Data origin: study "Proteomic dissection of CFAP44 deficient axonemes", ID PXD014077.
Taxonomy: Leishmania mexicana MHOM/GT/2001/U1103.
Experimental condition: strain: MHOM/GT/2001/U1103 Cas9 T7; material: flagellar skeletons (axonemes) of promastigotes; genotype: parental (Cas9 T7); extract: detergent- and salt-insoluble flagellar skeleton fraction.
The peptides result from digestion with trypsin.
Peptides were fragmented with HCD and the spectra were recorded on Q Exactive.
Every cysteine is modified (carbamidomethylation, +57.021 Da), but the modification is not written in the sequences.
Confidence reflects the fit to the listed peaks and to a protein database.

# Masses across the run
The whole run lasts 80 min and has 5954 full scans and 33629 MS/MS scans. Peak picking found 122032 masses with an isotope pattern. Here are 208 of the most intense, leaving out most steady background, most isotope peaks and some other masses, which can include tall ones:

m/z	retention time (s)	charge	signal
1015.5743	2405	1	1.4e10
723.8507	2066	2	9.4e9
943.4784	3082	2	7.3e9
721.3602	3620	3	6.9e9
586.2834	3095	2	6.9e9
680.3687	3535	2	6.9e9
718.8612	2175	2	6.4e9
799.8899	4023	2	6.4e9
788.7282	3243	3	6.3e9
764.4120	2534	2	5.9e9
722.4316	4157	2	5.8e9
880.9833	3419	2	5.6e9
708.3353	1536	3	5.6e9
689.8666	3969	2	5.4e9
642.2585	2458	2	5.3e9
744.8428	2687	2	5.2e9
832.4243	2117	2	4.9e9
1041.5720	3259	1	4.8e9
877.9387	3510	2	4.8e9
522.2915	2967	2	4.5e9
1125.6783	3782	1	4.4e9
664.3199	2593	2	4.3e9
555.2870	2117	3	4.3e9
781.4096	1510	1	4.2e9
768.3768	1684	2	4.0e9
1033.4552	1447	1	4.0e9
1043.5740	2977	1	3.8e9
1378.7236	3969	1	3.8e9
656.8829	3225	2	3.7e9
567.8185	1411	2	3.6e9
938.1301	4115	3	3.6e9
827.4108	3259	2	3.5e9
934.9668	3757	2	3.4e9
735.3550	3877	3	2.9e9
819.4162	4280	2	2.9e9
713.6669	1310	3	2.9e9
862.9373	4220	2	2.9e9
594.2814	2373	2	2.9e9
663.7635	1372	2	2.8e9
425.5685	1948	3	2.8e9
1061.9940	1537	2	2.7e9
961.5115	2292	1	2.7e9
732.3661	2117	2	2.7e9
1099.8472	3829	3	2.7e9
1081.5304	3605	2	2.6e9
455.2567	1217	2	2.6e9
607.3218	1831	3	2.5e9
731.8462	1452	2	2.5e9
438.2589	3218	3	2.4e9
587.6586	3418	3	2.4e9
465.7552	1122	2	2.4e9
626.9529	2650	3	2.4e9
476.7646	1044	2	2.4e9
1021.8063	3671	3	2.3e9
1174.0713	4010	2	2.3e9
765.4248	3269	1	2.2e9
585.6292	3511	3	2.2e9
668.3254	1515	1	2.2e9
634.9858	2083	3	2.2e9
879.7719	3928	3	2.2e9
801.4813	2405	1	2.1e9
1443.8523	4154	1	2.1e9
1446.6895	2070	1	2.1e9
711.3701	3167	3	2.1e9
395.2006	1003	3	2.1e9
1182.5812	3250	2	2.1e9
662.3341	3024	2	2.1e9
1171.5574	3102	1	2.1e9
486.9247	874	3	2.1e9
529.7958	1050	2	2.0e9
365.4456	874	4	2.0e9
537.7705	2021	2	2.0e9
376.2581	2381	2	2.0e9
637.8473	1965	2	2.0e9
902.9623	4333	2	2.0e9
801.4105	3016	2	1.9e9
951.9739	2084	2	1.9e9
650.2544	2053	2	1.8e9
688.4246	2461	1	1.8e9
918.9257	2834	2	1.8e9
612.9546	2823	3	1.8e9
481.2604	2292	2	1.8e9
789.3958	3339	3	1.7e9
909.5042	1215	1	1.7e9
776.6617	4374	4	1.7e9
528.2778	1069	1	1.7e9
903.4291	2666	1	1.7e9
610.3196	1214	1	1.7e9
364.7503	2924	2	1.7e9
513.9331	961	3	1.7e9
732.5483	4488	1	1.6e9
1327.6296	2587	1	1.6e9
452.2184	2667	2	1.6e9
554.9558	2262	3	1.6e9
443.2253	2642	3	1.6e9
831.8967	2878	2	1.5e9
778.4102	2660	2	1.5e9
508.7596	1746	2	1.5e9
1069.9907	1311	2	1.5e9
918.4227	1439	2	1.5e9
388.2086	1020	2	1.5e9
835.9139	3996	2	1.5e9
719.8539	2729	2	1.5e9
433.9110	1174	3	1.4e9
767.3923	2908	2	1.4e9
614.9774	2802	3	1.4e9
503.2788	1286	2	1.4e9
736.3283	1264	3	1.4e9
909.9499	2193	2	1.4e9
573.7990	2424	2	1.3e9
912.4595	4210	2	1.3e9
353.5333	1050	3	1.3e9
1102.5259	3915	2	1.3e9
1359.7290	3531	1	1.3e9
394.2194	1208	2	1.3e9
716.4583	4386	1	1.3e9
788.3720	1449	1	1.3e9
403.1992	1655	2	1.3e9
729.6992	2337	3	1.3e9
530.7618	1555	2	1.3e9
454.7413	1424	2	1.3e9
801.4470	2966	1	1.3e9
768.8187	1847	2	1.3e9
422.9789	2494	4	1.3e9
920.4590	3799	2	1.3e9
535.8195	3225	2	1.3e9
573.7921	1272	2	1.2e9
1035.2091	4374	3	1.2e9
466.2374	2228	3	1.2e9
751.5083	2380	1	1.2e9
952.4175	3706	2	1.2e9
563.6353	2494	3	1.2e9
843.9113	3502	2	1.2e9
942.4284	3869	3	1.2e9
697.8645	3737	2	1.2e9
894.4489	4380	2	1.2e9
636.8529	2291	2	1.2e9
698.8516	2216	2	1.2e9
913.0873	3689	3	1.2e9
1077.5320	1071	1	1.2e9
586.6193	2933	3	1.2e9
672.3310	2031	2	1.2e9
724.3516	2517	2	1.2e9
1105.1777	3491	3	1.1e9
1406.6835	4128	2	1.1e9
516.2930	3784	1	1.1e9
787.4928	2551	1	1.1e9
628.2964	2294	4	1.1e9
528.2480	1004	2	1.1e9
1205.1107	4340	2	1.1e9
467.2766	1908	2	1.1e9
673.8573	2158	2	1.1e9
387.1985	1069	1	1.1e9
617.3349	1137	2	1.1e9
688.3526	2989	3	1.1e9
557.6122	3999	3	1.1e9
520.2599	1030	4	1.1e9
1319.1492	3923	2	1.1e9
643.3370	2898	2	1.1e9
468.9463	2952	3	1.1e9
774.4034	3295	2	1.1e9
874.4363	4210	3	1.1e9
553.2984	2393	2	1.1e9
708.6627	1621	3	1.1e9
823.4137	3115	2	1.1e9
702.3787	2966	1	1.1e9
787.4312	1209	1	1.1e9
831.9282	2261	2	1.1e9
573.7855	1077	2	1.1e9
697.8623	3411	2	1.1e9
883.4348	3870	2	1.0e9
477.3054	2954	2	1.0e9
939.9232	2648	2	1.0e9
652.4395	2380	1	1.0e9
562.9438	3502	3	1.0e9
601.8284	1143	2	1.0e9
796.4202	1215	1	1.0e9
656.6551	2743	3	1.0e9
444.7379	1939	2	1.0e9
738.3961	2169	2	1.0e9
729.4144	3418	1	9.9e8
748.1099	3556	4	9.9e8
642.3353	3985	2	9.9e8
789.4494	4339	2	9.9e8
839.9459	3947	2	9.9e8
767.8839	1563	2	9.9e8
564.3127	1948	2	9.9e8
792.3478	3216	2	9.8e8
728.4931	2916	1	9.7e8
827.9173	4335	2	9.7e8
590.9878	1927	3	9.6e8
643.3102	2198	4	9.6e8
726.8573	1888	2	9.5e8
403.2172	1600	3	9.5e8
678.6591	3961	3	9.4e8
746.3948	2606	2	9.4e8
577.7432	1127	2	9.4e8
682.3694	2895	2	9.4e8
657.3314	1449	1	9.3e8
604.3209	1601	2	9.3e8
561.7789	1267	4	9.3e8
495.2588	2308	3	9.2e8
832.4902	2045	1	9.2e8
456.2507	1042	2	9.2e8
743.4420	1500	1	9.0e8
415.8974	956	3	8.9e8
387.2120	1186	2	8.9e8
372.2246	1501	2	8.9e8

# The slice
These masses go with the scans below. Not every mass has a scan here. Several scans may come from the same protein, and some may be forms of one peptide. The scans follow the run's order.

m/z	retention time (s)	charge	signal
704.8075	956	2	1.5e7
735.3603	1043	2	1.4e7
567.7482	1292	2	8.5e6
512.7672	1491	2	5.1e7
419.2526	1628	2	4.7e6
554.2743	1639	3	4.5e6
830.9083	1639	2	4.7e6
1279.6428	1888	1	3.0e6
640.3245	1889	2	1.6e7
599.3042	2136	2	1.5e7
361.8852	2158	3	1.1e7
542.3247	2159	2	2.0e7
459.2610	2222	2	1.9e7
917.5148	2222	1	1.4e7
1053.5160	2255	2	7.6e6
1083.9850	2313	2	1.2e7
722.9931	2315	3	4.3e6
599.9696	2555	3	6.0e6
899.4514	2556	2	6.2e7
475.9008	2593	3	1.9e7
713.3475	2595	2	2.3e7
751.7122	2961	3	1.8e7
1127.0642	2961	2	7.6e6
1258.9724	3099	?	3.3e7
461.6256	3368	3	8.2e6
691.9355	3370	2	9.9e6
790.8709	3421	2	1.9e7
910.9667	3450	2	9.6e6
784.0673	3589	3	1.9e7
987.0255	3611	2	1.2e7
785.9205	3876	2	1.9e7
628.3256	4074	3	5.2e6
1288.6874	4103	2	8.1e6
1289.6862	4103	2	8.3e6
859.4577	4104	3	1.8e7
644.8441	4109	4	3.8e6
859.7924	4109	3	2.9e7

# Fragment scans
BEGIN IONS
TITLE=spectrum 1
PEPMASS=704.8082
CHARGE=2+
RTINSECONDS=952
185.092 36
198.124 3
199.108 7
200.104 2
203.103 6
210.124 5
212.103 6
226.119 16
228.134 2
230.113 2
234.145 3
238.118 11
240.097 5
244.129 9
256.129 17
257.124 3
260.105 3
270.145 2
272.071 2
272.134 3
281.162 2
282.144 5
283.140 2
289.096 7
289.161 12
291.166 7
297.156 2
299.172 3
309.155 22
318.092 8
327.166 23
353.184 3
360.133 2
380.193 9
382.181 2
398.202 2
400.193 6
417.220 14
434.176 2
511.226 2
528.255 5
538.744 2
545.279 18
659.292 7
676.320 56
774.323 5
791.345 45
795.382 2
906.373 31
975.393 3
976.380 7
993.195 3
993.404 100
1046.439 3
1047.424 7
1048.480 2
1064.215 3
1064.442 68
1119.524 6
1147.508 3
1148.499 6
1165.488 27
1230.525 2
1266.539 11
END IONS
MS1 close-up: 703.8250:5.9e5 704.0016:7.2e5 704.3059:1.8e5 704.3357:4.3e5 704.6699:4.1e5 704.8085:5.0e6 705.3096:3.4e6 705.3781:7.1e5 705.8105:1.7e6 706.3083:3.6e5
Call: AATTASDDMQQNR
Confidence: confident, 99%
Other candidates: none found
Protein: Uncharacterized protein (LMXM_25_1680, E9AXP9)
Peak annotations: 289.16 -> y2, 417.22 -> y3, 545.28 -> y4, 676.32 -> y5, 791.35 -> y6, 906.37 -> y7, 993.40 -> y8, 1064.44 -> y9, 1165.49 -> y10, 1266.54 -> y11, 244.13 -> b3, 272.13 -> y2-NH3, 400.19 -> y3-NH3, 528.26 -> y4-NH3, 659.29 -> y5-NH3, 774.32 -> y6-NH3, 975.39 -> y8-H2O, 976.38 -> y8-NH3, 1046.44 -> y9-H2O, 1047.42 -> y9-NH3, 226.12 -> b3-H2O, 327.17 -> b4-H2O, 398.20 -> b5-H2O, 185.09 -> int. TT-H2O, 203.10 -> int. TT, 257.12 -> int. QQ, 260.11 -> int. MQ, 318.09 -> int. SDD

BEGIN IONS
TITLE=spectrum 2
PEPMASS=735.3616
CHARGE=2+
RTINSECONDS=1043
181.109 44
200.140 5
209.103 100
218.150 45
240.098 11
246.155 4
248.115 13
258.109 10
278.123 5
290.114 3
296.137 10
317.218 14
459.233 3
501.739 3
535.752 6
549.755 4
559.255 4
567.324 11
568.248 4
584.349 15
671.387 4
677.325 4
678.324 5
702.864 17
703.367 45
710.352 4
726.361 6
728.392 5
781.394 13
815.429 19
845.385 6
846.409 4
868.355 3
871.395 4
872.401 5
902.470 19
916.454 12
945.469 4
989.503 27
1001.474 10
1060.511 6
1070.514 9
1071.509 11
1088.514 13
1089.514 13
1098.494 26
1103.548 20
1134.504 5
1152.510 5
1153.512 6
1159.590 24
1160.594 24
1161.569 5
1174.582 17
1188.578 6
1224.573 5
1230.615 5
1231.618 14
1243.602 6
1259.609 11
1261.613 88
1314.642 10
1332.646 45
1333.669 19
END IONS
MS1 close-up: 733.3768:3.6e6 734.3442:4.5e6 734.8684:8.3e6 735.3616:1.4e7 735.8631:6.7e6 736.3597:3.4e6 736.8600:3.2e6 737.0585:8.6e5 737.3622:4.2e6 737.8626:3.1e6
Call: HASANSSSGSPLQAR
Confidence: confident, 99%
Other candidates: none found
Protein: Uncharacterized protein (LMXM_25_1680, E9AXP9)
Peak annotations: 246.16 -> y2, 584.35 -> y5, 671.39 -> y6, 728.39 -> y7, 815.43 -> y8, 902.47 -> y9, 989.50 -> y10, 1103.55 -> y11, 1174.58 -> y12, 1261.61 -> y13, 1332.65 -> y14, 209.10 -> b2, 296.14 -> b3, 568.25 -> b6, 1224.57 -> b13, 567.32 -> y5-NH3, 1243.60 -> y13-H2O, 1314.64 -> y14-H2O, 278.12 -> b3-H2O, 868.36 -> b10-H2O, 181.11 -> a2, 726.36 -> p-H2O^2+

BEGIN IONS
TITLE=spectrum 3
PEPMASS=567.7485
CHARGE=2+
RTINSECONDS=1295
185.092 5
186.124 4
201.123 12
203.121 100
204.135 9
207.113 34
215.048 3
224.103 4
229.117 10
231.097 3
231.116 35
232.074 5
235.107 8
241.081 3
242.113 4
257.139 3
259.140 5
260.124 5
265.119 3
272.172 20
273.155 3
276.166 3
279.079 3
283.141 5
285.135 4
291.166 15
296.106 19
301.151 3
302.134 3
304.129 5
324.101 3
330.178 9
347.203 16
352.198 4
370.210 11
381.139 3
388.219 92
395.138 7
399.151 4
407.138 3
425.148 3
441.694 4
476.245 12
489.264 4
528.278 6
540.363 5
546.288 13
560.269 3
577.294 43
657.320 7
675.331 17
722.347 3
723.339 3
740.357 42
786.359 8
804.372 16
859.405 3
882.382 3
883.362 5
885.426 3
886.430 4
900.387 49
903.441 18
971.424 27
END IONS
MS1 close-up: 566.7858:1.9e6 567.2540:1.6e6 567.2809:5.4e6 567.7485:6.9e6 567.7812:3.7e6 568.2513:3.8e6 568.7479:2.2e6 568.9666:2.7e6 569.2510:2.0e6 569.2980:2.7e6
Call: YACYTEATR
Confidence: confident, 99%
Other candidates: none found
Protein: Uncharacterized protein (LMXM_25_1680, E9AXP9)
Peak annotations: 276.17 -> y2, 347.20 -> y3, 476.25 -> y4, 577.29 -> y5, 740.36 -> y6, 900.39 -> y7, 971.42 -> y8, 235.11 -> b2, 395.14 -> b3, 259.14 -> y2-NH3, 330.18 -> y3-NH3, 560.27 -> y5-NH3, 722.35 -> y6-H2O, 882.38 -> y7-H2O, 883.36 -> y7-NH3, 441.69 -> y7-H2O^2+, 207.11 -> a2, 302.13 -> int. TEA, 407.14 -> int. CYT-H2O, 425.15 -> int. CYT

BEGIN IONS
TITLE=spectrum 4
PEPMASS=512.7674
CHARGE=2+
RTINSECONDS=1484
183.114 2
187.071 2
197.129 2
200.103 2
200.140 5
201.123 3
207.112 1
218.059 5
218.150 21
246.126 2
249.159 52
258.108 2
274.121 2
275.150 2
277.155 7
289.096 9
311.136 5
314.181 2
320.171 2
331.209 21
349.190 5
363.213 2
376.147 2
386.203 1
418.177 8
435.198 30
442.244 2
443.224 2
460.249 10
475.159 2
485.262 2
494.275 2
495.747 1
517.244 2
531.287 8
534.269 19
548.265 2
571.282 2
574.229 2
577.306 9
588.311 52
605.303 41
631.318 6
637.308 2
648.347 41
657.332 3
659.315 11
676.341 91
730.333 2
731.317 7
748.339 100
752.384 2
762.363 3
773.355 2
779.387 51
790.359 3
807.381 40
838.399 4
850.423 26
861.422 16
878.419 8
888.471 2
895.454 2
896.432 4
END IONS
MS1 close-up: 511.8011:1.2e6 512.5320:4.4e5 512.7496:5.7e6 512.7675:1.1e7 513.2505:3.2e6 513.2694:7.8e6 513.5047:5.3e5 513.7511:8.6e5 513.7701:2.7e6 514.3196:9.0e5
Call: RYDVAAMAK
Confidence: confident, 99%
Other candidates: none found
Protein: Uncharacterized protein (LMXM_16_1420, E9AQV4)
Peak annotations: 218.15 -> y2, 349.19 -> y3, 320.17 -> b2, 435.20 -> b3, 534.27 -> b4, 605.30 -> b5, 676.34 -> b6, 807.38 -> b7, 878.42 -> b8, 200.14 -> y2-H2O, 201.12 -> y2-NH3, 418.18 -> b3-NH3, 517.24 -> b4-NH3, 659.32 -> b6-NH3, 790.36 -> b7-NH3, 577.31 -> a5, 648.35 -> a6, 779.39 -> a7, 850.42 -> a8, 274.12 -> int. AAM

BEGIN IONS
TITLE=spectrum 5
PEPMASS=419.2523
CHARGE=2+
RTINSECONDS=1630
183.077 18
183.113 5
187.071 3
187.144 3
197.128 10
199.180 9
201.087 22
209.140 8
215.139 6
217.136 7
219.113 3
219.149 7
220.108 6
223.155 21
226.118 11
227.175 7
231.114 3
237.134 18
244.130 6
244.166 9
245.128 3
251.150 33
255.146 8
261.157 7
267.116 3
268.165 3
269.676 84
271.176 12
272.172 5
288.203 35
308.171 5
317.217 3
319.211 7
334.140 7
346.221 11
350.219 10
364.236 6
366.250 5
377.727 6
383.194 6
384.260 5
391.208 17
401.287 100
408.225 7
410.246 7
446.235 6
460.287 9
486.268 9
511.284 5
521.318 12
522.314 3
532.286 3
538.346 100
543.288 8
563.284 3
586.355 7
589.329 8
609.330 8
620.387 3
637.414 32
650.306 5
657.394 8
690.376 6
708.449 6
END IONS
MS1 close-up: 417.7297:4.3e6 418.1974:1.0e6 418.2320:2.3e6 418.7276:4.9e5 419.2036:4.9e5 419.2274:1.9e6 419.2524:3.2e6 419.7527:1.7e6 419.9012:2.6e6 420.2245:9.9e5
Call: EAVHLLR
Confidence: confident, 99%
Other candidates: none found
Protein: Uncharacterized protein (LMXM_25_1680, E9AXP9)
Peak annotations: 288.20 -> y2, 401.29 -> y3, 538.35 -> y4, 269.68 -> y4^2+, 637.41 -> y5, 319.21 -> y5^2+, 708.45 -> y6, 201.09 -> b2, 219.11 -> b4^2+, 271.18 -> y2-NH3, 384.26 -> y3-NH3, 521.32 -> y4-NH3, 620.39 -> y5-NH3, 183.08 -> b2-H2O, 532.29 -> b5-H2O, 410.25 -> p-H2O^2+, 199.18 -> int. LL-CO, 209.14 -> int. VH-CO, 223.16 -> int. HL-CO, 227.18 -> int. LL, 237.13 -> int. VH, 251.15 -> int. HL, 308.17 -> int. AVH, 350.22 -> int. VHL, 364.24 -> int. HLL

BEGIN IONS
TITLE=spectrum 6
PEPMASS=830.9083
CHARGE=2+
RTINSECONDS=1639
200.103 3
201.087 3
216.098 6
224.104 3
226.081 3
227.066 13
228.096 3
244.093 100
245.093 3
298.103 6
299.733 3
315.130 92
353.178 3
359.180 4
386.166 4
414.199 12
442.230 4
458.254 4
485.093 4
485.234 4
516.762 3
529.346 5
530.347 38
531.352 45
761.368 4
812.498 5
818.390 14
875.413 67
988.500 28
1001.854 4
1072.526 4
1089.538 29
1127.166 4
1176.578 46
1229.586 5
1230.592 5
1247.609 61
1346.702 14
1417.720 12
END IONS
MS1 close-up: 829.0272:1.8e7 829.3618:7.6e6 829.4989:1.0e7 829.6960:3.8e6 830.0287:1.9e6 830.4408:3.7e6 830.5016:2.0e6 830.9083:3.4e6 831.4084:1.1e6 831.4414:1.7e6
Call: DQAVASTLGGGGTHYAR
Confidence: confident, 99%
Other candidates: none found
Protein: Uncharacterized protein (LMXM_25_1680, E9AXP9)
Peak annotations: 761.37 -> y7, 818.39 -> y8, 875.41 -> y9, 988.50 -> y10, 1089.54 -> y11, 1176.58 -> y12, 1247.61 -> y13, 1417.72 -> y15, 244.09 -> b2, 315.13 -> b3, 414.20 -> b4, 485.23 -> b5, 1072.53 -> y11-NH3, 1229.59 -> y13-H2O, 1230.59 -> y13-NH3, 226.08 -> b2-H2O, 227.07 -> b2-NH3, 298.10 -> b3-NH3, 216.10 -> a2, 200.10 -> int. QA

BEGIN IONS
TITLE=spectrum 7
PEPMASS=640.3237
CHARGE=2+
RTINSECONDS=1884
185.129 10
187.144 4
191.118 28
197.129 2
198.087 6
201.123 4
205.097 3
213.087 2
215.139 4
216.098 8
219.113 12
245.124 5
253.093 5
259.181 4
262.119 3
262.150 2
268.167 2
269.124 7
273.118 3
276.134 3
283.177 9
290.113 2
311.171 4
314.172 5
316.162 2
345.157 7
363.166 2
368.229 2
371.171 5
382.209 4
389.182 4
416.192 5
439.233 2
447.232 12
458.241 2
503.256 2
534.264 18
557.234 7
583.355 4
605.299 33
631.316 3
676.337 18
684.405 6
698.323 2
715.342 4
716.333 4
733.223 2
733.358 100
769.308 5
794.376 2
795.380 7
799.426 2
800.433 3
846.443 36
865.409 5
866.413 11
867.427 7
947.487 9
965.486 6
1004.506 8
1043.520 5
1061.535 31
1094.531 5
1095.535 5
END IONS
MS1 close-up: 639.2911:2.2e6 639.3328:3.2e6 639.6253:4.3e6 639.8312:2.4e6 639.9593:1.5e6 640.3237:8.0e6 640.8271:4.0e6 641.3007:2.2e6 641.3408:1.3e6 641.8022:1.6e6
Call: AFGGTLGAASGGASR
Confidence: confident, 99%
Other candidates: none found
Protein: Uncharacterized protein (LMXM_25_1680, E9AXP9)
Peak annotations: 262.15 -> y2, 447.23 -> y5, 534.26 -> y6, 605.30 -> y7, 676.34 -> y8, 733.36 -> y9, 846.44 -> y10, 947.49 -> y11, 1004.51 -> y12, 1061.54 -> y13, 219.11 -> b2, 276.13 -> b3, 245.12 -> y2-NH3, 316.16 -> y3-NH3, 715.34 -> y9-H2O, 716.33 -> y9-NH3, 1043.52 -> y13-H2O, 416.19 -> b5-H2O, 191.12 -> a2, 631.32 -> p-H2O^2+, 187.14 -> int. TL-CO, 197.13 -> int. TL-H2O, 198.09 -> int. GGT-H2O, 205.10 -> int. FG, 215.14 -> int. TL, 216.10 -> int. GGT, 262.12 -> int. FGG, 273.12 -> int. ASGG, 363.17 -> int. FGGT

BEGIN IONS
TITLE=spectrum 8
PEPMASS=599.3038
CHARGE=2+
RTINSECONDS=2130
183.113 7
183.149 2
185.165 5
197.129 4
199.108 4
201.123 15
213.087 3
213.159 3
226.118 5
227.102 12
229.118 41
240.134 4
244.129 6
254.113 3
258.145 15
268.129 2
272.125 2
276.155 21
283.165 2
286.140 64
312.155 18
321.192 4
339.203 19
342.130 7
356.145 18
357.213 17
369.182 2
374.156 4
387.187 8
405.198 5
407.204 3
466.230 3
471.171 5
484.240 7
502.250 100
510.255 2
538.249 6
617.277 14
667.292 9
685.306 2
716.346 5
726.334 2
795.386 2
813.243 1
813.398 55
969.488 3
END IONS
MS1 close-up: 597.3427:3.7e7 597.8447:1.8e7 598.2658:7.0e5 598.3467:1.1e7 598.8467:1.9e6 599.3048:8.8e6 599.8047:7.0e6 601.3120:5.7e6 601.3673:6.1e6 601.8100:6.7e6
Call: LDGVPVDPEEK
Confidence: confident, 99%
Other candidates: none found
Protein: Dynein axonemal light chain 1 (LMXM_24_1030, E9AWU4)
Peak annotations: 276.16 -> y2, 405.20 -> y3, 502.25 -> y4, 617.28 -> y5, 716.35 -> y6, 813.40 -> y7, 407.20 -> y7^2+, 969.49 -> y9, 229.12 -> b2, 286.14 -> b3, 387.19 -> y3-H2O, 484.24 -> y4-H2O, 795.39 -> y7-H2O, 268.13 -> b3-H2O, 201.12 -> a2, 258.15 -> a3, 197.13 -> int. VP, 199.11 -> int. PE-CO, 213.09 -> int. DP, 227.10 -> int. PE, 272.13 -> int. DGV, 312.16 -> int. PVD, 342.13 -> int. DPE, 356.15 -> int. PEE, 471.17 -> int. DPEE, 538.25 -> int. PVDPE, 667.29 -> int. PVDPEE

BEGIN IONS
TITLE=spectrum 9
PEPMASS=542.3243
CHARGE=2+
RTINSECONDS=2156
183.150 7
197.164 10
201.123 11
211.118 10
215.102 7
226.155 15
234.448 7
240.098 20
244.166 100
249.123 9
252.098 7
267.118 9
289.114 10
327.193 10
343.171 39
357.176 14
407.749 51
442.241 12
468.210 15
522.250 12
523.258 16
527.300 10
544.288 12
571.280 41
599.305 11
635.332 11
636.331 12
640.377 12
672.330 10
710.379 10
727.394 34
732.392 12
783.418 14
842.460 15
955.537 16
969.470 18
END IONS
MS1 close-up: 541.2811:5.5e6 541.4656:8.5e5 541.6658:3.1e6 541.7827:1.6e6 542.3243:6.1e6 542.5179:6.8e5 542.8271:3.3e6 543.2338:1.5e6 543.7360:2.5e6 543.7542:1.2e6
Call: KLEQLDLPK
Confidence: likely, 80%
Other candidates: none found
Protein: Dynein axonemal light chain 1 (LMXM_24_1030, E9AWU4), if the peptide is right
Peak annotations: 244.17 -> y2, 842.46 -> y7, 955.54 -> y8, 727.39 -> b6, 226.16 -> y2-H2O, 710.38 -> b6-NH3, 357.18 -> int. QLD

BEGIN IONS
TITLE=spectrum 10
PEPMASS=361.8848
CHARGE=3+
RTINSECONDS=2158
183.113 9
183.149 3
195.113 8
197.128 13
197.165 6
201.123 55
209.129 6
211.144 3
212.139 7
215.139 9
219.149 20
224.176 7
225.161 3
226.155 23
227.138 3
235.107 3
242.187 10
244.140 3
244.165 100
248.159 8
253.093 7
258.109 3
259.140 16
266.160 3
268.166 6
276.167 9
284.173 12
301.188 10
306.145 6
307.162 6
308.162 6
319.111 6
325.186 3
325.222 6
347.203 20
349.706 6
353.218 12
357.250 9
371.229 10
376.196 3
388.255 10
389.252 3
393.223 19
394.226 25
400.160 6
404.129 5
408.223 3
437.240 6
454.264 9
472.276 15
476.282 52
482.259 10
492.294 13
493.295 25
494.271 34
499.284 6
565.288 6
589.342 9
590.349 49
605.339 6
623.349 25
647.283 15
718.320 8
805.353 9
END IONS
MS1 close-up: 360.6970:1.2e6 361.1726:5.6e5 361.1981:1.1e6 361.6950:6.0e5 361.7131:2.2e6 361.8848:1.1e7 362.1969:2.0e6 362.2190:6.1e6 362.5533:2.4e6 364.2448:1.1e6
Call: KLEQLDLPK
Confidence: probable, 95%
Other candidates: none found
Protein: Dynein axonemal light chain 1 (LMXM_24_1030, E9AWU4)
Peak annotations: 244.17 -> y2, 357.25 -> y3, 472.28 -> y4, 242.19 -> b2, 371.23 -> b3, 499.28 -> b4, 226.16 -> y2-H2O, 227.14 -> y2-NH3, 454.26 -> y4-H2O, 224.18 -> b2-H2O, 225.16 -> b2-NH3, 353.22 -> b3-H2O, 482.26 -> b4-NH3

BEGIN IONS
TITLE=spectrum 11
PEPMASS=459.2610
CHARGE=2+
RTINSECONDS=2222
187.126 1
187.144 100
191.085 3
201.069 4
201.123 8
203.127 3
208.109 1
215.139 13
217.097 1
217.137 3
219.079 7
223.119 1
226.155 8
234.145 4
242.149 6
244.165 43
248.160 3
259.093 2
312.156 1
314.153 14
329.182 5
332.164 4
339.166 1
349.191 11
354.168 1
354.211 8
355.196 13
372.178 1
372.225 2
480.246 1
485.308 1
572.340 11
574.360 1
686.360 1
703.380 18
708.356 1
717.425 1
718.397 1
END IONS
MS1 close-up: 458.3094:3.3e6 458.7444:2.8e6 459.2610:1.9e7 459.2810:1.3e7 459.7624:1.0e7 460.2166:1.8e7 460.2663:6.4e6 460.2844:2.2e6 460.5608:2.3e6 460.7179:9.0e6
Call: TLMSLQPK
Confidence: confident, 99%
Other candidates: none found
Protein: Uncharacterized protein (LMXM_16_1420, E9AQV4)
Peak annotations: 244.17 -> y2, 372.23 -> y3, 485.31 -> y4, 572.34 -> y5, 703.38 -> y6, 215.14 -> b2, 226.16 -> y2-H2O, 354.21 -> y3-H2O, 355.20 -> y3-NH3, 686.36 -> y6-NH3, 187.14 -> a2, 191.09 -> int. MS-CO, 201.07 -> int. MS-H2O, 201.12 -> int. SL, 219.08 -> int. MS, 242.15 -> int. LQ, 314.15 -> int. LMS-H2O, 329.18 -> int. SLQ, 332.16 -> int. LMS

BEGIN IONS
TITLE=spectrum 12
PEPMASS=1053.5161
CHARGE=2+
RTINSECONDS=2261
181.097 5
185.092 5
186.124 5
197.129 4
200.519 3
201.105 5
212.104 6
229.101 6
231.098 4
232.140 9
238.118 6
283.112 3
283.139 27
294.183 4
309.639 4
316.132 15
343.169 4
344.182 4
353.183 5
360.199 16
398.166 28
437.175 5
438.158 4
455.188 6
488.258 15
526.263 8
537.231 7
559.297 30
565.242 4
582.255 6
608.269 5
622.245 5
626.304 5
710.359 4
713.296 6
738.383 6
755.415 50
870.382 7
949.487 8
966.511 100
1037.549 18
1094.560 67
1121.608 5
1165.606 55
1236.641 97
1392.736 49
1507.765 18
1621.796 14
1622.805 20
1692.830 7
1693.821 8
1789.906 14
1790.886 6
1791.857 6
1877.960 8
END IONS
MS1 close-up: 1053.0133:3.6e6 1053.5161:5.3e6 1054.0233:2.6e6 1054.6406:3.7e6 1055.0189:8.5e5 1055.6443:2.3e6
Call: MPSPANDGVAAGAPNPVAQQGR selected as M+1
Confidence: confident, 99%
Other candidates: none found
Protein: Uncharacterized protein (LMXM_25_1680, E9AXP9)
Peak annotations: 232.14 -> y2, 360.20 -> y3, 488.26 -> y4, 559.30 -> y5, 755.42 -> y7, 966.51 -> y9, 1037.55 -> y10, 1094.56 -> y11, 1165.61 -> y12, 1236.64 -> y13, 1392.74 -> y15, 1507.77 -> y16, 1621.80 -> y17, 1692.83 -> y18, 1789.91 -> y19, 229.10 -> b2, 316.13 -> b3, 713.30 -> b7, 343.17 -> y3-NH3, 738.38 -> y7-NH3, 949.49 -> y9-NH3, 201.11 -> a2, 185.09 -> int. PS, 197.13 -> int. PV, 212.10 -> int. PN, 283.14 -> int. PAN, 353.18 -> int. PSPA, 398.17 -> int. PAND, 455.19 -> int. PANDG, 582.26 -> int. PSPAND, 1622.81 -> y17 isotope, 1693.82 -> y18 isotope

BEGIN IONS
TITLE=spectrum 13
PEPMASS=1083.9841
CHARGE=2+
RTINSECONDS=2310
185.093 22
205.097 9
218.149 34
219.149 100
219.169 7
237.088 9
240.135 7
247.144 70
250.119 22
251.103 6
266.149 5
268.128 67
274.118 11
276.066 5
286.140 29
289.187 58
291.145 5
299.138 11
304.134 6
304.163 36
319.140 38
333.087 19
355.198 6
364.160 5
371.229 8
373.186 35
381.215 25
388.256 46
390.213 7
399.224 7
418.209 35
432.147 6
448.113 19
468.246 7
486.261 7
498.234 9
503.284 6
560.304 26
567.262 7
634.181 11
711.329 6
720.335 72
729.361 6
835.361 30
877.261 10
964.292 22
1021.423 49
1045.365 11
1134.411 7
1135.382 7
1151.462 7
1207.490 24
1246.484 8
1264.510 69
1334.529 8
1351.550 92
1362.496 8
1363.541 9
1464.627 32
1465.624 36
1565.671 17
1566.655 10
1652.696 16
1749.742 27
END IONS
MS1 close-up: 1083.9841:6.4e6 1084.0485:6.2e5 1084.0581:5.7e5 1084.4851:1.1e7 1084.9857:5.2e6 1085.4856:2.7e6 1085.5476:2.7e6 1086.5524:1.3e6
Call: VFGNPSTLSGGEGEDCGDVAAK
Confidence: confident, 99%
Other candidates: none found
Protein: Uncharacterized protein (LMXM_25_1680, E9AXP9)
Peak annotations: 218.15 -> y2, 289.19 -> y3, 388.26 -> y4, 503.28 -> y5, 560.30 -> y6, 720.34 -> y7, 835.36 -> y8, 1021.42 -> y10, 1207.49 -> y12, 1264.51 -> y13, 1351.55 -> y14, 1464.63 -> y15, 1565.67 -> y16, 1652.70 -> y17, 1749.74 -> y18, 247.14 -> b2, 304.16 -> b3, 418.21 -> b4, 371.23 -> y4-NH3, 486.26 -> y5-NH3, 1334.53 -> y14-NH3, 498.23 -> b5-NH3, 219.15 -> a2, 390.21 -> a4, 185.09 -> int. PS, 205.10 -> int. FG, 268.13 -> int. PST-H2O, 276.07 -> int. DC, 286.14 -> int. PST, 319.14 -> int. FGN, 333.09 -> int. DCG, 399.22 -> int. PSTL, 448.11 -> int. DCGD, 1465.62 -> y15 isotope

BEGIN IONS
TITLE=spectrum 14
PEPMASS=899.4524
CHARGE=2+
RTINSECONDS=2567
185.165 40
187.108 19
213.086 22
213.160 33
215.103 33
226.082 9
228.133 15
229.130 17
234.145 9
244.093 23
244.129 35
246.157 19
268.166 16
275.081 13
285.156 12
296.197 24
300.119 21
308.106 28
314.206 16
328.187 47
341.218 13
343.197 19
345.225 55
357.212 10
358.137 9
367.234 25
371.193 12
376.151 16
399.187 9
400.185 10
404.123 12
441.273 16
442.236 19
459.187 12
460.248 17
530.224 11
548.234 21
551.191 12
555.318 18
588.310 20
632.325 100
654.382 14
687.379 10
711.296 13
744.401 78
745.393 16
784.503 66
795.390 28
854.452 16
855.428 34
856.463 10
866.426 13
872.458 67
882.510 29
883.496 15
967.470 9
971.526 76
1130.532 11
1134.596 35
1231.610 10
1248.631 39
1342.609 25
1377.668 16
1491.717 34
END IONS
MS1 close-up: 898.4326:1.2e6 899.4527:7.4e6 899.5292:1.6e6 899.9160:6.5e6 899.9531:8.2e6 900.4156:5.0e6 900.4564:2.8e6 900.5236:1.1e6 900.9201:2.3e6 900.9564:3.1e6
Call: VITAAPDYTAYPSDVSK
Confidence: confident, 99%
Other candidates: none found
Protein: Uncharacterized protein (LMXM_16_1420, E9AQV4)
Peak annotations: 234.15 -> y2, 632.33 -> y6, 795.39 -> y7, 866.43 -> y8, 967.47 -> y9, 1130.53 -> y10, 1342.61 -> y12, 213.16 -> b2, 314.21 -> b3, 296.20 -> b3-H2O, 367.23 -> b4-H2O, 185.17 -> a2, 244.13 -> int. TAA, 300.12 -> int. PSD, 357.21 -> int. ITAA, 376.15 -> int. PDY, 399.19 -> int. PSDV, 548.23 -> int. PDYTA, 711.30 -> int. PDYTAY

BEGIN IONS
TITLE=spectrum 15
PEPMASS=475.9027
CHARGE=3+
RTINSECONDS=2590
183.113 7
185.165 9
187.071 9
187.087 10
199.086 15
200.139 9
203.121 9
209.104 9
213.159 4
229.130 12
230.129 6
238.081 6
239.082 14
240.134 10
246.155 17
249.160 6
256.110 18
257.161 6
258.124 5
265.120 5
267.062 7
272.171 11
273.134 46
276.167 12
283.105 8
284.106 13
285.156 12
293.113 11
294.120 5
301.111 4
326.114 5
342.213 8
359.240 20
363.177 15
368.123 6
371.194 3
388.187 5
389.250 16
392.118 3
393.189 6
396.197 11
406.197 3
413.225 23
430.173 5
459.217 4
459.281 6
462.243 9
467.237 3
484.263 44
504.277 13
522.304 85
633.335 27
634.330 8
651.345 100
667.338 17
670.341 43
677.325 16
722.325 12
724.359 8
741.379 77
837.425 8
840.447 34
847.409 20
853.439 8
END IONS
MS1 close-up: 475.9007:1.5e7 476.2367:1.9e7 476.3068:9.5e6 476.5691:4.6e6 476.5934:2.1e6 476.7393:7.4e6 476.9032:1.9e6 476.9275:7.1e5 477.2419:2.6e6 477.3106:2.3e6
Call: DGEGNIVAWAHTR
Confidence: confident, 99%
Other candidates: none found
Protein: Uncharacterized protein (LMXM_16_1420, E9AQV4)
Peak annotations: 276.17 -> y2, 413.23 -> y3, 484.26 -> y4, 670.34 -> y5, 741.38 -> y6, 371.19 -> y6^2+, 840.45 -> y7, 396.20 -> y3-NH3, 467.24 -> y4-NH3, 724.36 -> y6-NH3, 285.16 -> int. GNI

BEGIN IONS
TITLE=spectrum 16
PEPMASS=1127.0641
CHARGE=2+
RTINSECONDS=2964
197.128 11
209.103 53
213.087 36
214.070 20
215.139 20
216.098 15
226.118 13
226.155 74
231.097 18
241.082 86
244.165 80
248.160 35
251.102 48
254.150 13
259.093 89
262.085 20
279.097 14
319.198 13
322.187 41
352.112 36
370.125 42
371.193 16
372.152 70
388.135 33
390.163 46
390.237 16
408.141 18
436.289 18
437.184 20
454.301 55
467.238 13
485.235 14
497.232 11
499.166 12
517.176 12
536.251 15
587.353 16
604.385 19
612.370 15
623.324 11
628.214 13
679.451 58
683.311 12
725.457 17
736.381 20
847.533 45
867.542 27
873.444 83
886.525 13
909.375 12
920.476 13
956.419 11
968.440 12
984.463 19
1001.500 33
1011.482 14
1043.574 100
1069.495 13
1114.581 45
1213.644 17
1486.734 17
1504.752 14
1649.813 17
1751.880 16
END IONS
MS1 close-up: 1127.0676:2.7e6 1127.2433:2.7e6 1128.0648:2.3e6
Call: SSNTLTCYLVLQHSTSAAATK
Confidence: confident, 99%
Other candidates: none found
Protein: Uncharacterized protein (LMXM_25_1680, E9AXP9)
Peak annotations: 248.16 -> y2, 319.20 -> y3, 390.24 -> y4, 736.38 -> y8, 873.44 -> y9, 1001.50 -> y10, 1114.58 -> y11, 1213.64 -> y12, 1649.81 -> y15, 390.16 -> b4, 984.46 -> y10-NH3, 372.15 -> b4-H2O, 485.24 -> b5-H2O, 909.38 -> b8-H2O, 437.18 -> int. CYL, 454.30 -> int. LVLQ, 536.25 -> int. CYLV

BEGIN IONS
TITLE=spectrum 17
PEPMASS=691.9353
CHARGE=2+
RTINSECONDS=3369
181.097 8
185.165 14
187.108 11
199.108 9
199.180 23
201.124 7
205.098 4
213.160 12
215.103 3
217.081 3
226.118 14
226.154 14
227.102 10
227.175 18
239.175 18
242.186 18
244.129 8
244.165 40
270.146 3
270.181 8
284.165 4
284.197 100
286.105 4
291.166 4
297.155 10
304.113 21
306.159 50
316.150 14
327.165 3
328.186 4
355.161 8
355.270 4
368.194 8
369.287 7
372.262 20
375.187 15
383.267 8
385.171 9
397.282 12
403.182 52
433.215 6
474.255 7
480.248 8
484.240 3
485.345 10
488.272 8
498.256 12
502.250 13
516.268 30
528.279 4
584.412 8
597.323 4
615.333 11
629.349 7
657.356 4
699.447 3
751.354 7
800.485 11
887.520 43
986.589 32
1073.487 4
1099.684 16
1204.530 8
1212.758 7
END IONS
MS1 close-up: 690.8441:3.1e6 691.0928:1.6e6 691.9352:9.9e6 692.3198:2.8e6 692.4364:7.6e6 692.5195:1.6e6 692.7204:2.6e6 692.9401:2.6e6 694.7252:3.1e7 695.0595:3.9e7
Call: GILLVSTDVLKPK
Confidence: confident, 99%
Other candidates: none found
Protein: Uncharacterized protein (LMXM_25_1680, E9AXP9)
Peak annotations: 244.17 -> y2, 372.26 -> y3, 485.35 -> y4, 584.41 -> y5, 699.45 -> y6, 800.49 -> y7, 887.52 -> y8, 986.59 -> y9, 1099.68 -> y10, 1212.76 -> y11, 284.20 -> b3, 397.28 -> b4, 226.15 -> y2-H2O, 369.29 -> a4, 286.11 -> int. STD-H2O, 304.11 -> int. STD, 316.15 -> int. TDV, 328.19 -> int. DVL, 403.18 -> int. VSTD

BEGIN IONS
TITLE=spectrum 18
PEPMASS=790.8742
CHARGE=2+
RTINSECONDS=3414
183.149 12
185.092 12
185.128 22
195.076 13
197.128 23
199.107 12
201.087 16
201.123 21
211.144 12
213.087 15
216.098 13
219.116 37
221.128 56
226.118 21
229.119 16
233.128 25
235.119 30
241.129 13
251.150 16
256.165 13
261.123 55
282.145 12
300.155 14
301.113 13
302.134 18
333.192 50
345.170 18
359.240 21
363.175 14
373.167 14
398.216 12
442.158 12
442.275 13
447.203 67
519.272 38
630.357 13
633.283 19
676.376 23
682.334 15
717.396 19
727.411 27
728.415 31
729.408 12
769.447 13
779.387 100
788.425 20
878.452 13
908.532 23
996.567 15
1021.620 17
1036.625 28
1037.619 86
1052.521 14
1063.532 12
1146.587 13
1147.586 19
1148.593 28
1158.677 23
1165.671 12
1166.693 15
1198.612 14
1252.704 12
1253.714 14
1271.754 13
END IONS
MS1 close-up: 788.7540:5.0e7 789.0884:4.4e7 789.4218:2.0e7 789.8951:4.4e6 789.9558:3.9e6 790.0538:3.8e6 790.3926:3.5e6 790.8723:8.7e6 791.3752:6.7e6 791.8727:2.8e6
Call: TAETDGGAVPYWWK
Confidence: confident, 99%
Other candidates: none found
Protein: Uncharacterized protein (LMXM_16_1420, E9AQV4)
Peak annotations: 333.19 -> y2, 519.27 -> y3, 682.33 -> y4, 779.39 -> y5, 878.45 -> y6, 1063.53 -> y9, 302.13 -> b3

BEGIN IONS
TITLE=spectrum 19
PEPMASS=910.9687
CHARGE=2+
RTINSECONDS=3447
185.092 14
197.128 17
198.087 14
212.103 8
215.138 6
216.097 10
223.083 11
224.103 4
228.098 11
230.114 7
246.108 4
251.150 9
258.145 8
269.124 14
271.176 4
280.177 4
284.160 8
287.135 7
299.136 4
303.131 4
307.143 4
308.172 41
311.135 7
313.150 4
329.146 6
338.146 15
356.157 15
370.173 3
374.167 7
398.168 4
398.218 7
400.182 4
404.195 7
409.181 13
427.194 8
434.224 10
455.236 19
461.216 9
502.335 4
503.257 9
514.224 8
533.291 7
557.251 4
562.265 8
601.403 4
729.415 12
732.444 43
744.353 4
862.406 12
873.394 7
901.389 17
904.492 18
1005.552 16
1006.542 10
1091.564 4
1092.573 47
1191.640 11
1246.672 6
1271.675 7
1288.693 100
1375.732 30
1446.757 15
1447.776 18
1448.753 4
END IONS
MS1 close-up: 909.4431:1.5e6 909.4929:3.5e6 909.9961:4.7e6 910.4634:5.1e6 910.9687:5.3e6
Call: SAAGSASPVSTGDMVTLLR selected as M+1
Confidence: confident, 99%
Other candidates: none found
Protein: Uncharacterized protein (LMXM_25_1680, E9AXP9)
Peak annotations: 502.34 -> y4, 601.40 -> y5, 732.44 -> y6, 904.49 -> y8, 1092.57 -> y10, 1191.64 -> y11, 1288.69 -> y12, 1375.73 -> y13, 1446.76 -> y14, 230.11 -> b3, 287.14 -> b4, 374.17 -> b5, 271.18 -> y2-NH3, 1271.68 -> y12-NH3, 212.10 -> b3-H2O, 269.12 -> b4-H2O, 356.16 -> b5-H2O, 427.19 -> b6-H2O, 514.22 -> b7-H2O, 185.09 -> int. SP, 197.13 -> int. PV, 198.09 -> int. AGS-H2O, 215.14 -> int. TL, 216.10 -> int. AGS, 228.10 -> int. SAS-H2O, 246.11 -> int. SAS, 284.16 -> int. SPV, 303.13 -> int. GSAS

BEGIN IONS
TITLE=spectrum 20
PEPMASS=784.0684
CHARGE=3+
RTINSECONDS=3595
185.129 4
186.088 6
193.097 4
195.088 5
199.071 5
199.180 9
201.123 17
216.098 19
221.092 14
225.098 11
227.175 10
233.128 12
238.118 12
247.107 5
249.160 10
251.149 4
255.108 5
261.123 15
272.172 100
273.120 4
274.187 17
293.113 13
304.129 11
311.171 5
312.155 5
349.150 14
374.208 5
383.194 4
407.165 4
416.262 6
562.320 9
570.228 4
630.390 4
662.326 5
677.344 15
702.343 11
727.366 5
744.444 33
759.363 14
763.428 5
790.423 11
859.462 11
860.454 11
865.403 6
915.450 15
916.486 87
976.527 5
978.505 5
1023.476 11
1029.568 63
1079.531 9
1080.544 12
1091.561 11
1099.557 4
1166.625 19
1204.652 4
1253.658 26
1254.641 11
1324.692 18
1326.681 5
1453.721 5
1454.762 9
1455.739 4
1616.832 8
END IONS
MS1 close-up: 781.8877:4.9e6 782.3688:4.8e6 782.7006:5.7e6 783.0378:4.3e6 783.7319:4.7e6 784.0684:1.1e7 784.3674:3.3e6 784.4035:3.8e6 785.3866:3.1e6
Call: YGQSLALYEASHLGDNTLAAVR selected as M+1
Confidence: confident, 99%
Other candidates: none found
Protein: Uncharacterized protein (LMXM_25_1680, E9AXP9)
Peak annotations: 274.19 -> y2, 416.26 -> y4, 630.39 -> y6, 744.44 -> y7, 859.46 -> y8, 916.49 -> y9, 1029.57 -> y10, 1166.63 -> y11, 1253.66 -> y12, 1324.69 -> y13, 1453.72 -> y14, 727.37 -> y14^2+, 221.09 -> b2, 349.15 -> b3, 1079.53 -> b21-NH3^2+, 193.10 -> a2, 185.13 -> int. LA, 186.09 -> int. GQ, 201.12 -> int. SL, 216.10 -> int. QS, 225.10 -> int. SH, 251.15 -> int. HL, 255.11 -> int. GQS-H2O, 273.12 -> int. GQS, 293.11 -> int. YE

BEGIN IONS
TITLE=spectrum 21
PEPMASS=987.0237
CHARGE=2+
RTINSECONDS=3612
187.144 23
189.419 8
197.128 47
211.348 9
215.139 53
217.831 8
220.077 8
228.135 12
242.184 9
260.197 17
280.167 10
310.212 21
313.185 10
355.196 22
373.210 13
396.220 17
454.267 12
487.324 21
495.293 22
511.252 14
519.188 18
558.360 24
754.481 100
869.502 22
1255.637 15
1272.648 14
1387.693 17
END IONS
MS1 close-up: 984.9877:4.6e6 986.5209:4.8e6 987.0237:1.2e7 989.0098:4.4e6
Call: LTITGVDCGSVDPVAGAVLK selected as M+1
Confidence: probable, 90%
Other candidates: none found
Protein: Uncharacterized protein (LMXM_25_1680, E9AXP9)
Peak annotations: 260.20 -> y2, 487.32 -> y5, 558.36 -> y6, 754.48 -> y8, 869.50 -> y9, 1272.65 -> y13, 1387.69 -> y14, 215.14 -> b2, 242.18 -> y2-H2O, 1255.64 -> y13-NH3, 197.13 -> b2-H2O, 310.21 -> b3-H2O, 187.14 -> a2, 228.14 -> int. VAG, 373.21 -> int. TITG, 495.29 -> int. PVAGAV

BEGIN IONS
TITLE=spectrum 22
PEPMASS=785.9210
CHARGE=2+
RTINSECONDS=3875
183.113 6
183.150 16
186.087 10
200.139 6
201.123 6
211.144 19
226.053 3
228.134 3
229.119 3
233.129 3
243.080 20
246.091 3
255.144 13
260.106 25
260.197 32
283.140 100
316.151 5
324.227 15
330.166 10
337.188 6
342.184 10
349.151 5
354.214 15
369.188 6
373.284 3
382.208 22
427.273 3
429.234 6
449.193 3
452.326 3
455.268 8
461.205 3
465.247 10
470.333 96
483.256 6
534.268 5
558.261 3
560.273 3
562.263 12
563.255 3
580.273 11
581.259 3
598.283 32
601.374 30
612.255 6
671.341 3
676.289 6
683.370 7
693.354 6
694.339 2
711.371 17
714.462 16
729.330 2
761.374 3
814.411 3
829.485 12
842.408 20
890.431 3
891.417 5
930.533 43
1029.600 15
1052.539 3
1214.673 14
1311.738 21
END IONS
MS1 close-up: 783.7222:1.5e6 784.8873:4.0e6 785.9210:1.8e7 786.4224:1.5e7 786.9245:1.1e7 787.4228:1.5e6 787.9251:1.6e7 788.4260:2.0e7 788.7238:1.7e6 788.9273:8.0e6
Call: MQPGQVTDIMPILK
Confidence: confident, 99%
Other candidates: none found
Protein: Uncharacterized protein (LMXM_25_1680, E9AXP9)
Peak annotations: 260.20 -> y2, 373.28 -> y3, 470.33 -> y4, 601.37 -> y5, 714.46 -> y6, 829.49 -> y7, 930.53 -> y8, 1029.60 -> y9, 1214.67 -> y11, 1311.74 -> y12, 260.11 -> b2, 452.33 -> y4-H2O, 243.08 -> b2-NH3, 183.11 -> int. VT-H2O, 183.15 -> int. PI-CO, 186.09 -> int. GQ, 200.14 -> int. QV-CO, 201.12 -> int. VT, 211.14 -> int. PI, 228.13 -> int. QV, 229.12 -> int. DI, 283.14 -> int. QPG, 316.15 -> int. VTD, 324.23 -> int. PIL, 330.17 -> int. TDI, 342.18 -> int. IMP, 382.21 -> int. PGQV, 429.23 -> int. VTDI, 455.27 -> int. IMPI, 461.21 -> int. TDIM, 483.26 -> int. PGQVT, 598.28 -> int. PGQVTD

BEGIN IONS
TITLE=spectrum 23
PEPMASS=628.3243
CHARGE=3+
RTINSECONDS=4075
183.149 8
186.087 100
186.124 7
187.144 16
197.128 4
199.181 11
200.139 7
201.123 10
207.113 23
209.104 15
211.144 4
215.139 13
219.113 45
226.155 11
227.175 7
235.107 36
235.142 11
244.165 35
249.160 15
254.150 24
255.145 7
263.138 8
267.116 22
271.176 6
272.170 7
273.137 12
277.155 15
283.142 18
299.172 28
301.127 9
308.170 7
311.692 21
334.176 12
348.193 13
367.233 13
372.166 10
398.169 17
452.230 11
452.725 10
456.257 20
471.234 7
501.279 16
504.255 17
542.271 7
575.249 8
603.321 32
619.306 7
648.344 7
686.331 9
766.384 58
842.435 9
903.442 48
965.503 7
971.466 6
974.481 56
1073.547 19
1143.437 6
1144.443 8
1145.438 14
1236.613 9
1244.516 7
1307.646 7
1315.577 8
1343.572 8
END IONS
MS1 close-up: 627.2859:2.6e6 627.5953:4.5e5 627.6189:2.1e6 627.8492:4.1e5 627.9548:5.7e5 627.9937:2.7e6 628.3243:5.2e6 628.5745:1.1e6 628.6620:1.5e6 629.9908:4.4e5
Call: ANLLYAYVAHYVTNNR selected as M+1
Confidence: confident, 99%
Other candidates: none found
Protein: Uncharacterized protein (LMXM_25_1680, E9AXP9)
Peak annotations: 504.26 -> y4, 603.32 -> y5, 766.38 -> y6, 903.44 -> y7, 452.23 -> y7^2+, 974.48 -> y8, 1073.55 -> y9, 1236.61 -> y10, 1307.65 -> y11, 186.09 -> b2, 299.17 -> b3, 271.18 -> a3, 308.17 -> int. VAH, 334.18 -> int. AYV, 348.19 -> int. LYA, 372.17 -> int. AHY, 398.17 -> int. YAY, 471.23 -> int. YVAH

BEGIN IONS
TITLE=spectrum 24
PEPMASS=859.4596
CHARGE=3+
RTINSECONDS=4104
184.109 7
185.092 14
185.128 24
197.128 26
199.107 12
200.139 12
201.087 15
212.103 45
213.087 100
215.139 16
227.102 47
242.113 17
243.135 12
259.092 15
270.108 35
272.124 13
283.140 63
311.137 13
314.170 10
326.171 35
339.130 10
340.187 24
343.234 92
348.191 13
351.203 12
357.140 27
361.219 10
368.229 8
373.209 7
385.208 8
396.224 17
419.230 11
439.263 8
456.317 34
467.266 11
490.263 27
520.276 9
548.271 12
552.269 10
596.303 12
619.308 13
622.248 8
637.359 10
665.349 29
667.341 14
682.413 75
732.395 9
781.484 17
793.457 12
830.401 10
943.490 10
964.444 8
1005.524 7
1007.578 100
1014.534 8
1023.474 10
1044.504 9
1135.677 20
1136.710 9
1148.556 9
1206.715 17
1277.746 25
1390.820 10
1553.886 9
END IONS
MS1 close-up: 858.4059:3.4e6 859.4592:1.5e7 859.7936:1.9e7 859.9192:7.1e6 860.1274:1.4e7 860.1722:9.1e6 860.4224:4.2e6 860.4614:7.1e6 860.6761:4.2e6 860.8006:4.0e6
Call: SGPDPNALAEAYLAAKPEVPELPVK
Confidence: confident, 99%
Other candidates: none found
Protein: Uncharacterized protein (LMXM_16_1420, E9AQV4)
Peak annotations: 343.23 -> y3, 456.32 -> y4, 682.41 -> y6, 781.48 -> y7, 1007.58 -> y9, 1135.68 -> y10, 1206.72 -> y11, 1277.75 -> y12, 1390.82 -> y13, 1553.89 -> y14, 242.11 -> b3, 357.14 -> b4, 1023.47 -> b11, 339.13 -> b4-H2O, 622.25 -> b7-NH3, 270.11 -> int. GPD, 272.12 -> int. AEA, 283.14 -> int. PNA, 314.17 -> int. LAE, 326.17 -> int. PEV, 340.19 -> int. PEL, 348.19 -> int. AYL, 368.23 -> int. AAKP, 385.21 -> int. ALAE, 396.22 -> int. PNAL, 419.23 -> int. AYLA, 552.27 -> int. PEVPE, 596.30 -> int. PNALAE, 665.35 -> int. PEVPEL

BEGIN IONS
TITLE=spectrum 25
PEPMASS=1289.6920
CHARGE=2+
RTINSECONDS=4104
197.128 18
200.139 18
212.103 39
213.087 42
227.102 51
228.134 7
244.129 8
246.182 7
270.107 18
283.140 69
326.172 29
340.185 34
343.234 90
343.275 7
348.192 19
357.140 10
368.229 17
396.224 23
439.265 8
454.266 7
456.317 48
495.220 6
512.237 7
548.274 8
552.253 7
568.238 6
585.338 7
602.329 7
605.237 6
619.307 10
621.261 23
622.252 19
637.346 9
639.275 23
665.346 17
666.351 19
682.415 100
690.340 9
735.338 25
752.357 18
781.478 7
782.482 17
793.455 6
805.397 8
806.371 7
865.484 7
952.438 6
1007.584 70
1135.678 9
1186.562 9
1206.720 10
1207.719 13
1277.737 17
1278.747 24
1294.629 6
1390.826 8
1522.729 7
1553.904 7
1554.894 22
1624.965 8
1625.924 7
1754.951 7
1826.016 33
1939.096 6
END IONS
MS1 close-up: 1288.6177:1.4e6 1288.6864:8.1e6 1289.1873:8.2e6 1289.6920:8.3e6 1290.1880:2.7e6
Call: SGPDPNALAEAYLAAKPEVPELPVK selected as M+2
Confidence: confident, 99%
Other candidates: none found
Protein: Uncharacterized protein (LMXM_16_1420, E9AQV4)
Peak annotations: 246.18 -> y2, 343.23 -> y3, 456.32 -> y4, 682.42 -> y6, 781.48 -> y7, 1007.58 -> y9, 1135.68 -> y10, 1206.72 -> y11, 1277.74 -> y12, 1390.83 -> y13, 1553.90 -> y14, 357.14 -> b4, 568.24 -> b6, 639.28 -> b7, 752.36 -> b8, 952.44 -> b10, 621.26 -> b7-H2O, 622.25 -> b7-NH3, 735.34 -> b8-NH3, 805.40 -> b9-H2O, 806.37 -> b9-NH3, 197.13 -> int. VP, 200.14 -> int. AK, 212.10 -> int. PN, 213.09 -> int. PD, 227.10 -> int. PE, 270.11 -> int. GPD, 283.14 -> int. PNA, 326.17 -> int. PEV, 340.19 -> int. PEL, 348.19 -> int. AYL, 368.23 -> int. AAKP, 396.22 -> int. PNAL, 454.27 -> int. KPEV, 495.22 -> int. PDPNA, 782.48 -> y7 isotope, 1207.72 -> y11 isotope, 1278.75 -> y12 isotope, 1554.89 -> y14 isotope

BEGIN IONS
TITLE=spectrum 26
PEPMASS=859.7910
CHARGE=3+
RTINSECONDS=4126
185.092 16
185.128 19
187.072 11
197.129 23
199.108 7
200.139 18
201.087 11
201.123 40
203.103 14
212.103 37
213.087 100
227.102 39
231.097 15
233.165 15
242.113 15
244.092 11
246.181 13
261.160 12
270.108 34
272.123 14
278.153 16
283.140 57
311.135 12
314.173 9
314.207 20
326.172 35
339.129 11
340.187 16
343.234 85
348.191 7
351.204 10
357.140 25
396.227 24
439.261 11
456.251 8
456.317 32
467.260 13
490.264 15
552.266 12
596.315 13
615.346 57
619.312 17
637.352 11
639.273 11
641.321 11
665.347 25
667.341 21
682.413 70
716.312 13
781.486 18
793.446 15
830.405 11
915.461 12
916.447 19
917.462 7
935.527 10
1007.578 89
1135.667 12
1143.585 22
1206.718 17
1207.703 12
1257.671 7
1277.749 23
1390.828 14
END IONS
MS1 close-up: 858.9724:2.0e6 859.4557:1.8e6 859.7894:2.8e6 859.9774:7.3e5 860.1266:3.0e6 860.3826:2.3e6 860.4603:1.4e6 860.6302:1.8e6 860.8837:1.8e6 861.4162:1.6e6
Call: SGPDPNALAEAYLAAKPEVPELPVK selected as M+1
Confidence: confident, 98%
Other candidates: none found
Protein: Uncharacterized protein (LMXM_16_1420, E9AQV4)
Peak annotations: 246.18 -> y2, 343.23 -> y3, 456.32 -> y4, 682.41 -> y6, 781.49 -> y7, 1007.58 -> y9, 1135.67 -> y10, 1206.72 -> y11, 1277.75 -> y12, 1390.83 -> y13, 242.11 -> b3, 357.14 -> b4, 639.27 -> b7, 339.13 -> b4-H2O, 270.11 -> int. GPD, 272.12 -> int. AEA, 283.14 -> int. PNA, 314.17 -> int. LAE, 326.17 -> int. PEV, 340.19 -> int. PEL, 348.19 -> int. AYL, 467.26 -> int. PNALA, 552.27 -> int. PEVPE, 665.35 -> int. PEVPEL

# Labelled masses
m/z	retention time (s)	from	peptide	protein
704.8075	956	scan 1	AATTASDDMQQNR	Uncharacterized protein (E9AXP9)
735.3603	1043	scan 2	HASANSSSGSPLQAR	Uncharacterized protein (E9AXP9)
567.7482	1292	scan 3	YACYTEATR	Uncharacterized protein (E9AXP9)
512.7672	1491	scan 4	RYDVAAMAK	Uncharacterized protein (E9AQV4)
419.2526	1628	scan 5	EAVHLLR	Uncharacterized protein (E9AXP9)
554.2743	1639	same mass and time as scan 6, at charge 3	DQAVASTLGGGGTHYAR	Uncharacterized protein (E9AXP9)
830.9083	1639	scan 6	DQAVASTLGGGGTHYAR	Uncharacterized protein (E9AXP9)
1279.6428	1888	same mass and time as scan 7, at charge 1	AFGGTLGAASGGASR	Uncharacterized protein (E9AXP9)
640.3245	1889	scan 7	AFGGTLGAASGGASR	Uncharacterized protein (E9AXP9)
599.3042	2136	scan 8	LDGVPVDPEEK	Dynein axonemal light chain 1 (E9AWU4)
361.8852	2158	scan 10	KLEQLDLPK	Dynein axonemal light chain 1 (E9AWU4)
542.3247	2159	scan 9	KLEQLDLPK (uncertain)	Dynein axonemal light chain 1 (E9AWU4), if the peptide is right
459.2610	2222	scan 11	TLMSLQPK	Uncharacterized protein (E9AQV4)
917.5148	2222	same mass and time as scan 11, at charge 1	TLMSLQPK	Uncharacterized protein (E9AQV4)
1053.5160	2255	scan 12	MPSPANDGVAAGAPNPVAQQGR selected as M+1	Uncharacterized protein (E9AXP9)
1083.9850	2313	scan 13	VFGNPSTLSGGEGEDCGDVAAK	Uncharacterized protein (E9AXP9)
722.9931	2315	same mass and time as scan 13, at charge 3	VFGNPSTLSGGEGEDCGDVAAK	Uncharacterized protein (E9AXP9)
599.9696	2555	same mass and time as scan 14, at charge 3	VITAAPDYTAYPSDVSK	Uncharacterized protein (E9AQV4)
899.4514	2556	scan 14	VITAAPDYTAYPSDVSK	Uncharacterized protein (E9AQV4)
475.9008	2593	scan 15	DGEGNIVAWAHTR	Uncharacterized protein (E9AQV4)
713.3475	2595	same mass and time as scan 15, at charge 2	DGEGNIVAWAHTR	Uncharacterized protein (E9AQV4)
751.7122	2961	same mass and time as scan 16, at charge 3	SSNTLTCYLVLQHSTSAAATK	Uncharacterized protein (E9AXP9)
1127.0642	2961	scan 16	SSNTLTCYLVLQHSTSAAATK	Uncharacterized protein (E9AXP9)
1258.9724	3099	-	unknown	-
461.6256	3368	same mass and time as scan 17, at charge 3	GILLVSTDVLKPK	Uncharacterized protein (E9AXP9)
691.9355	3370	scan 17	GILLVSTDVLKPK	Uncharacterized protein (E9AXP9)
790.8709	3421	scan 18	TAETDGGAVPYWWK	Uncharacterized protein (E9AQV4)
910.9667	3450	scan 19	SAAGSASPVSTGDMVTLLR selected as M+1	Uncharacterized protein (E9AXP9)
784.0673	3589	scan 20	YGQSLALYEASHLGDNTLAAVR selected as M+1	Uncharacterized protein (E9AXP9)
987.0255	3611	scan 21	LTITGVDCGSVDPVAGAVLK selected as M+1	Uncharacterized protein (E9AXP9)
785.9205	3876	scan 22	MQPGQVTDIMPILK	Uncharacterized protein (E9AXP9)
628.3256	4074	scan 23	ANLLYAYVAHYVTNNR selected as M+1	Uncharacterized protein (E9AXP9)
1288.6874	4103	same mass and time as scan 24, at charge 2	SGPDPNALAEAYLAAKPEVPELPVK	Uncharacterized protein (E9AQV4)
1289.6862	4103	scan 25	SGPDPNALAEAYLAAKPEVPELPVK selected as M+2	Uncharacterized protein (E9AQV4)
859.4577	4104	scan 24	SGPDPNALAEAYLAAKPEVPELPVK	Uncharacterized protein (E9AQV4)
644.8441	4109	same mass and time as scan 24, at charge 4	SGPDPNALAEAYLAAKPEVPELPVK	Uncharacterized protein (E9AQV4)
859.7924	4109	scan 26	SGPDPNALAEAYLAAKPEVPELPVK selected as M+1	Uncharacterized protein (E9AQV4)

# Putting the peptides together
- Scans 1, 2, 3, 5, 6, 7, 12, 13, 16, 17, 19, 20, 21, 22 and 23: 15 peptides of Uncharacterized protein (LMXM_25_1680, E9AXP9). These scans cover residues 215-229, 513-553, 557-573, 645-666, 766-774, 806-820, 1352-1390, 1449-1470, 1541-1554, 1574-1589, 1738-1750 and 1837-1858 of its 1936 residues.
- Scans 4, 11, 14, 15, 18, 24, 25 and 26: 6 peptides of Uncharacterized protein (LMXM_16_1420, E9AQV4). These scans cover residues 27-43, 131-139, 151-158, 204-217 and 259-296 of its 356 residues.
- Scans 8 and 10: 2 peptides of Dynein axonemal light chain 1 (LMXM_24_1030, E9AWU4). These scans cover residues 102-110 and 193-203 of its 210 residues. Scan 9 may belong here too.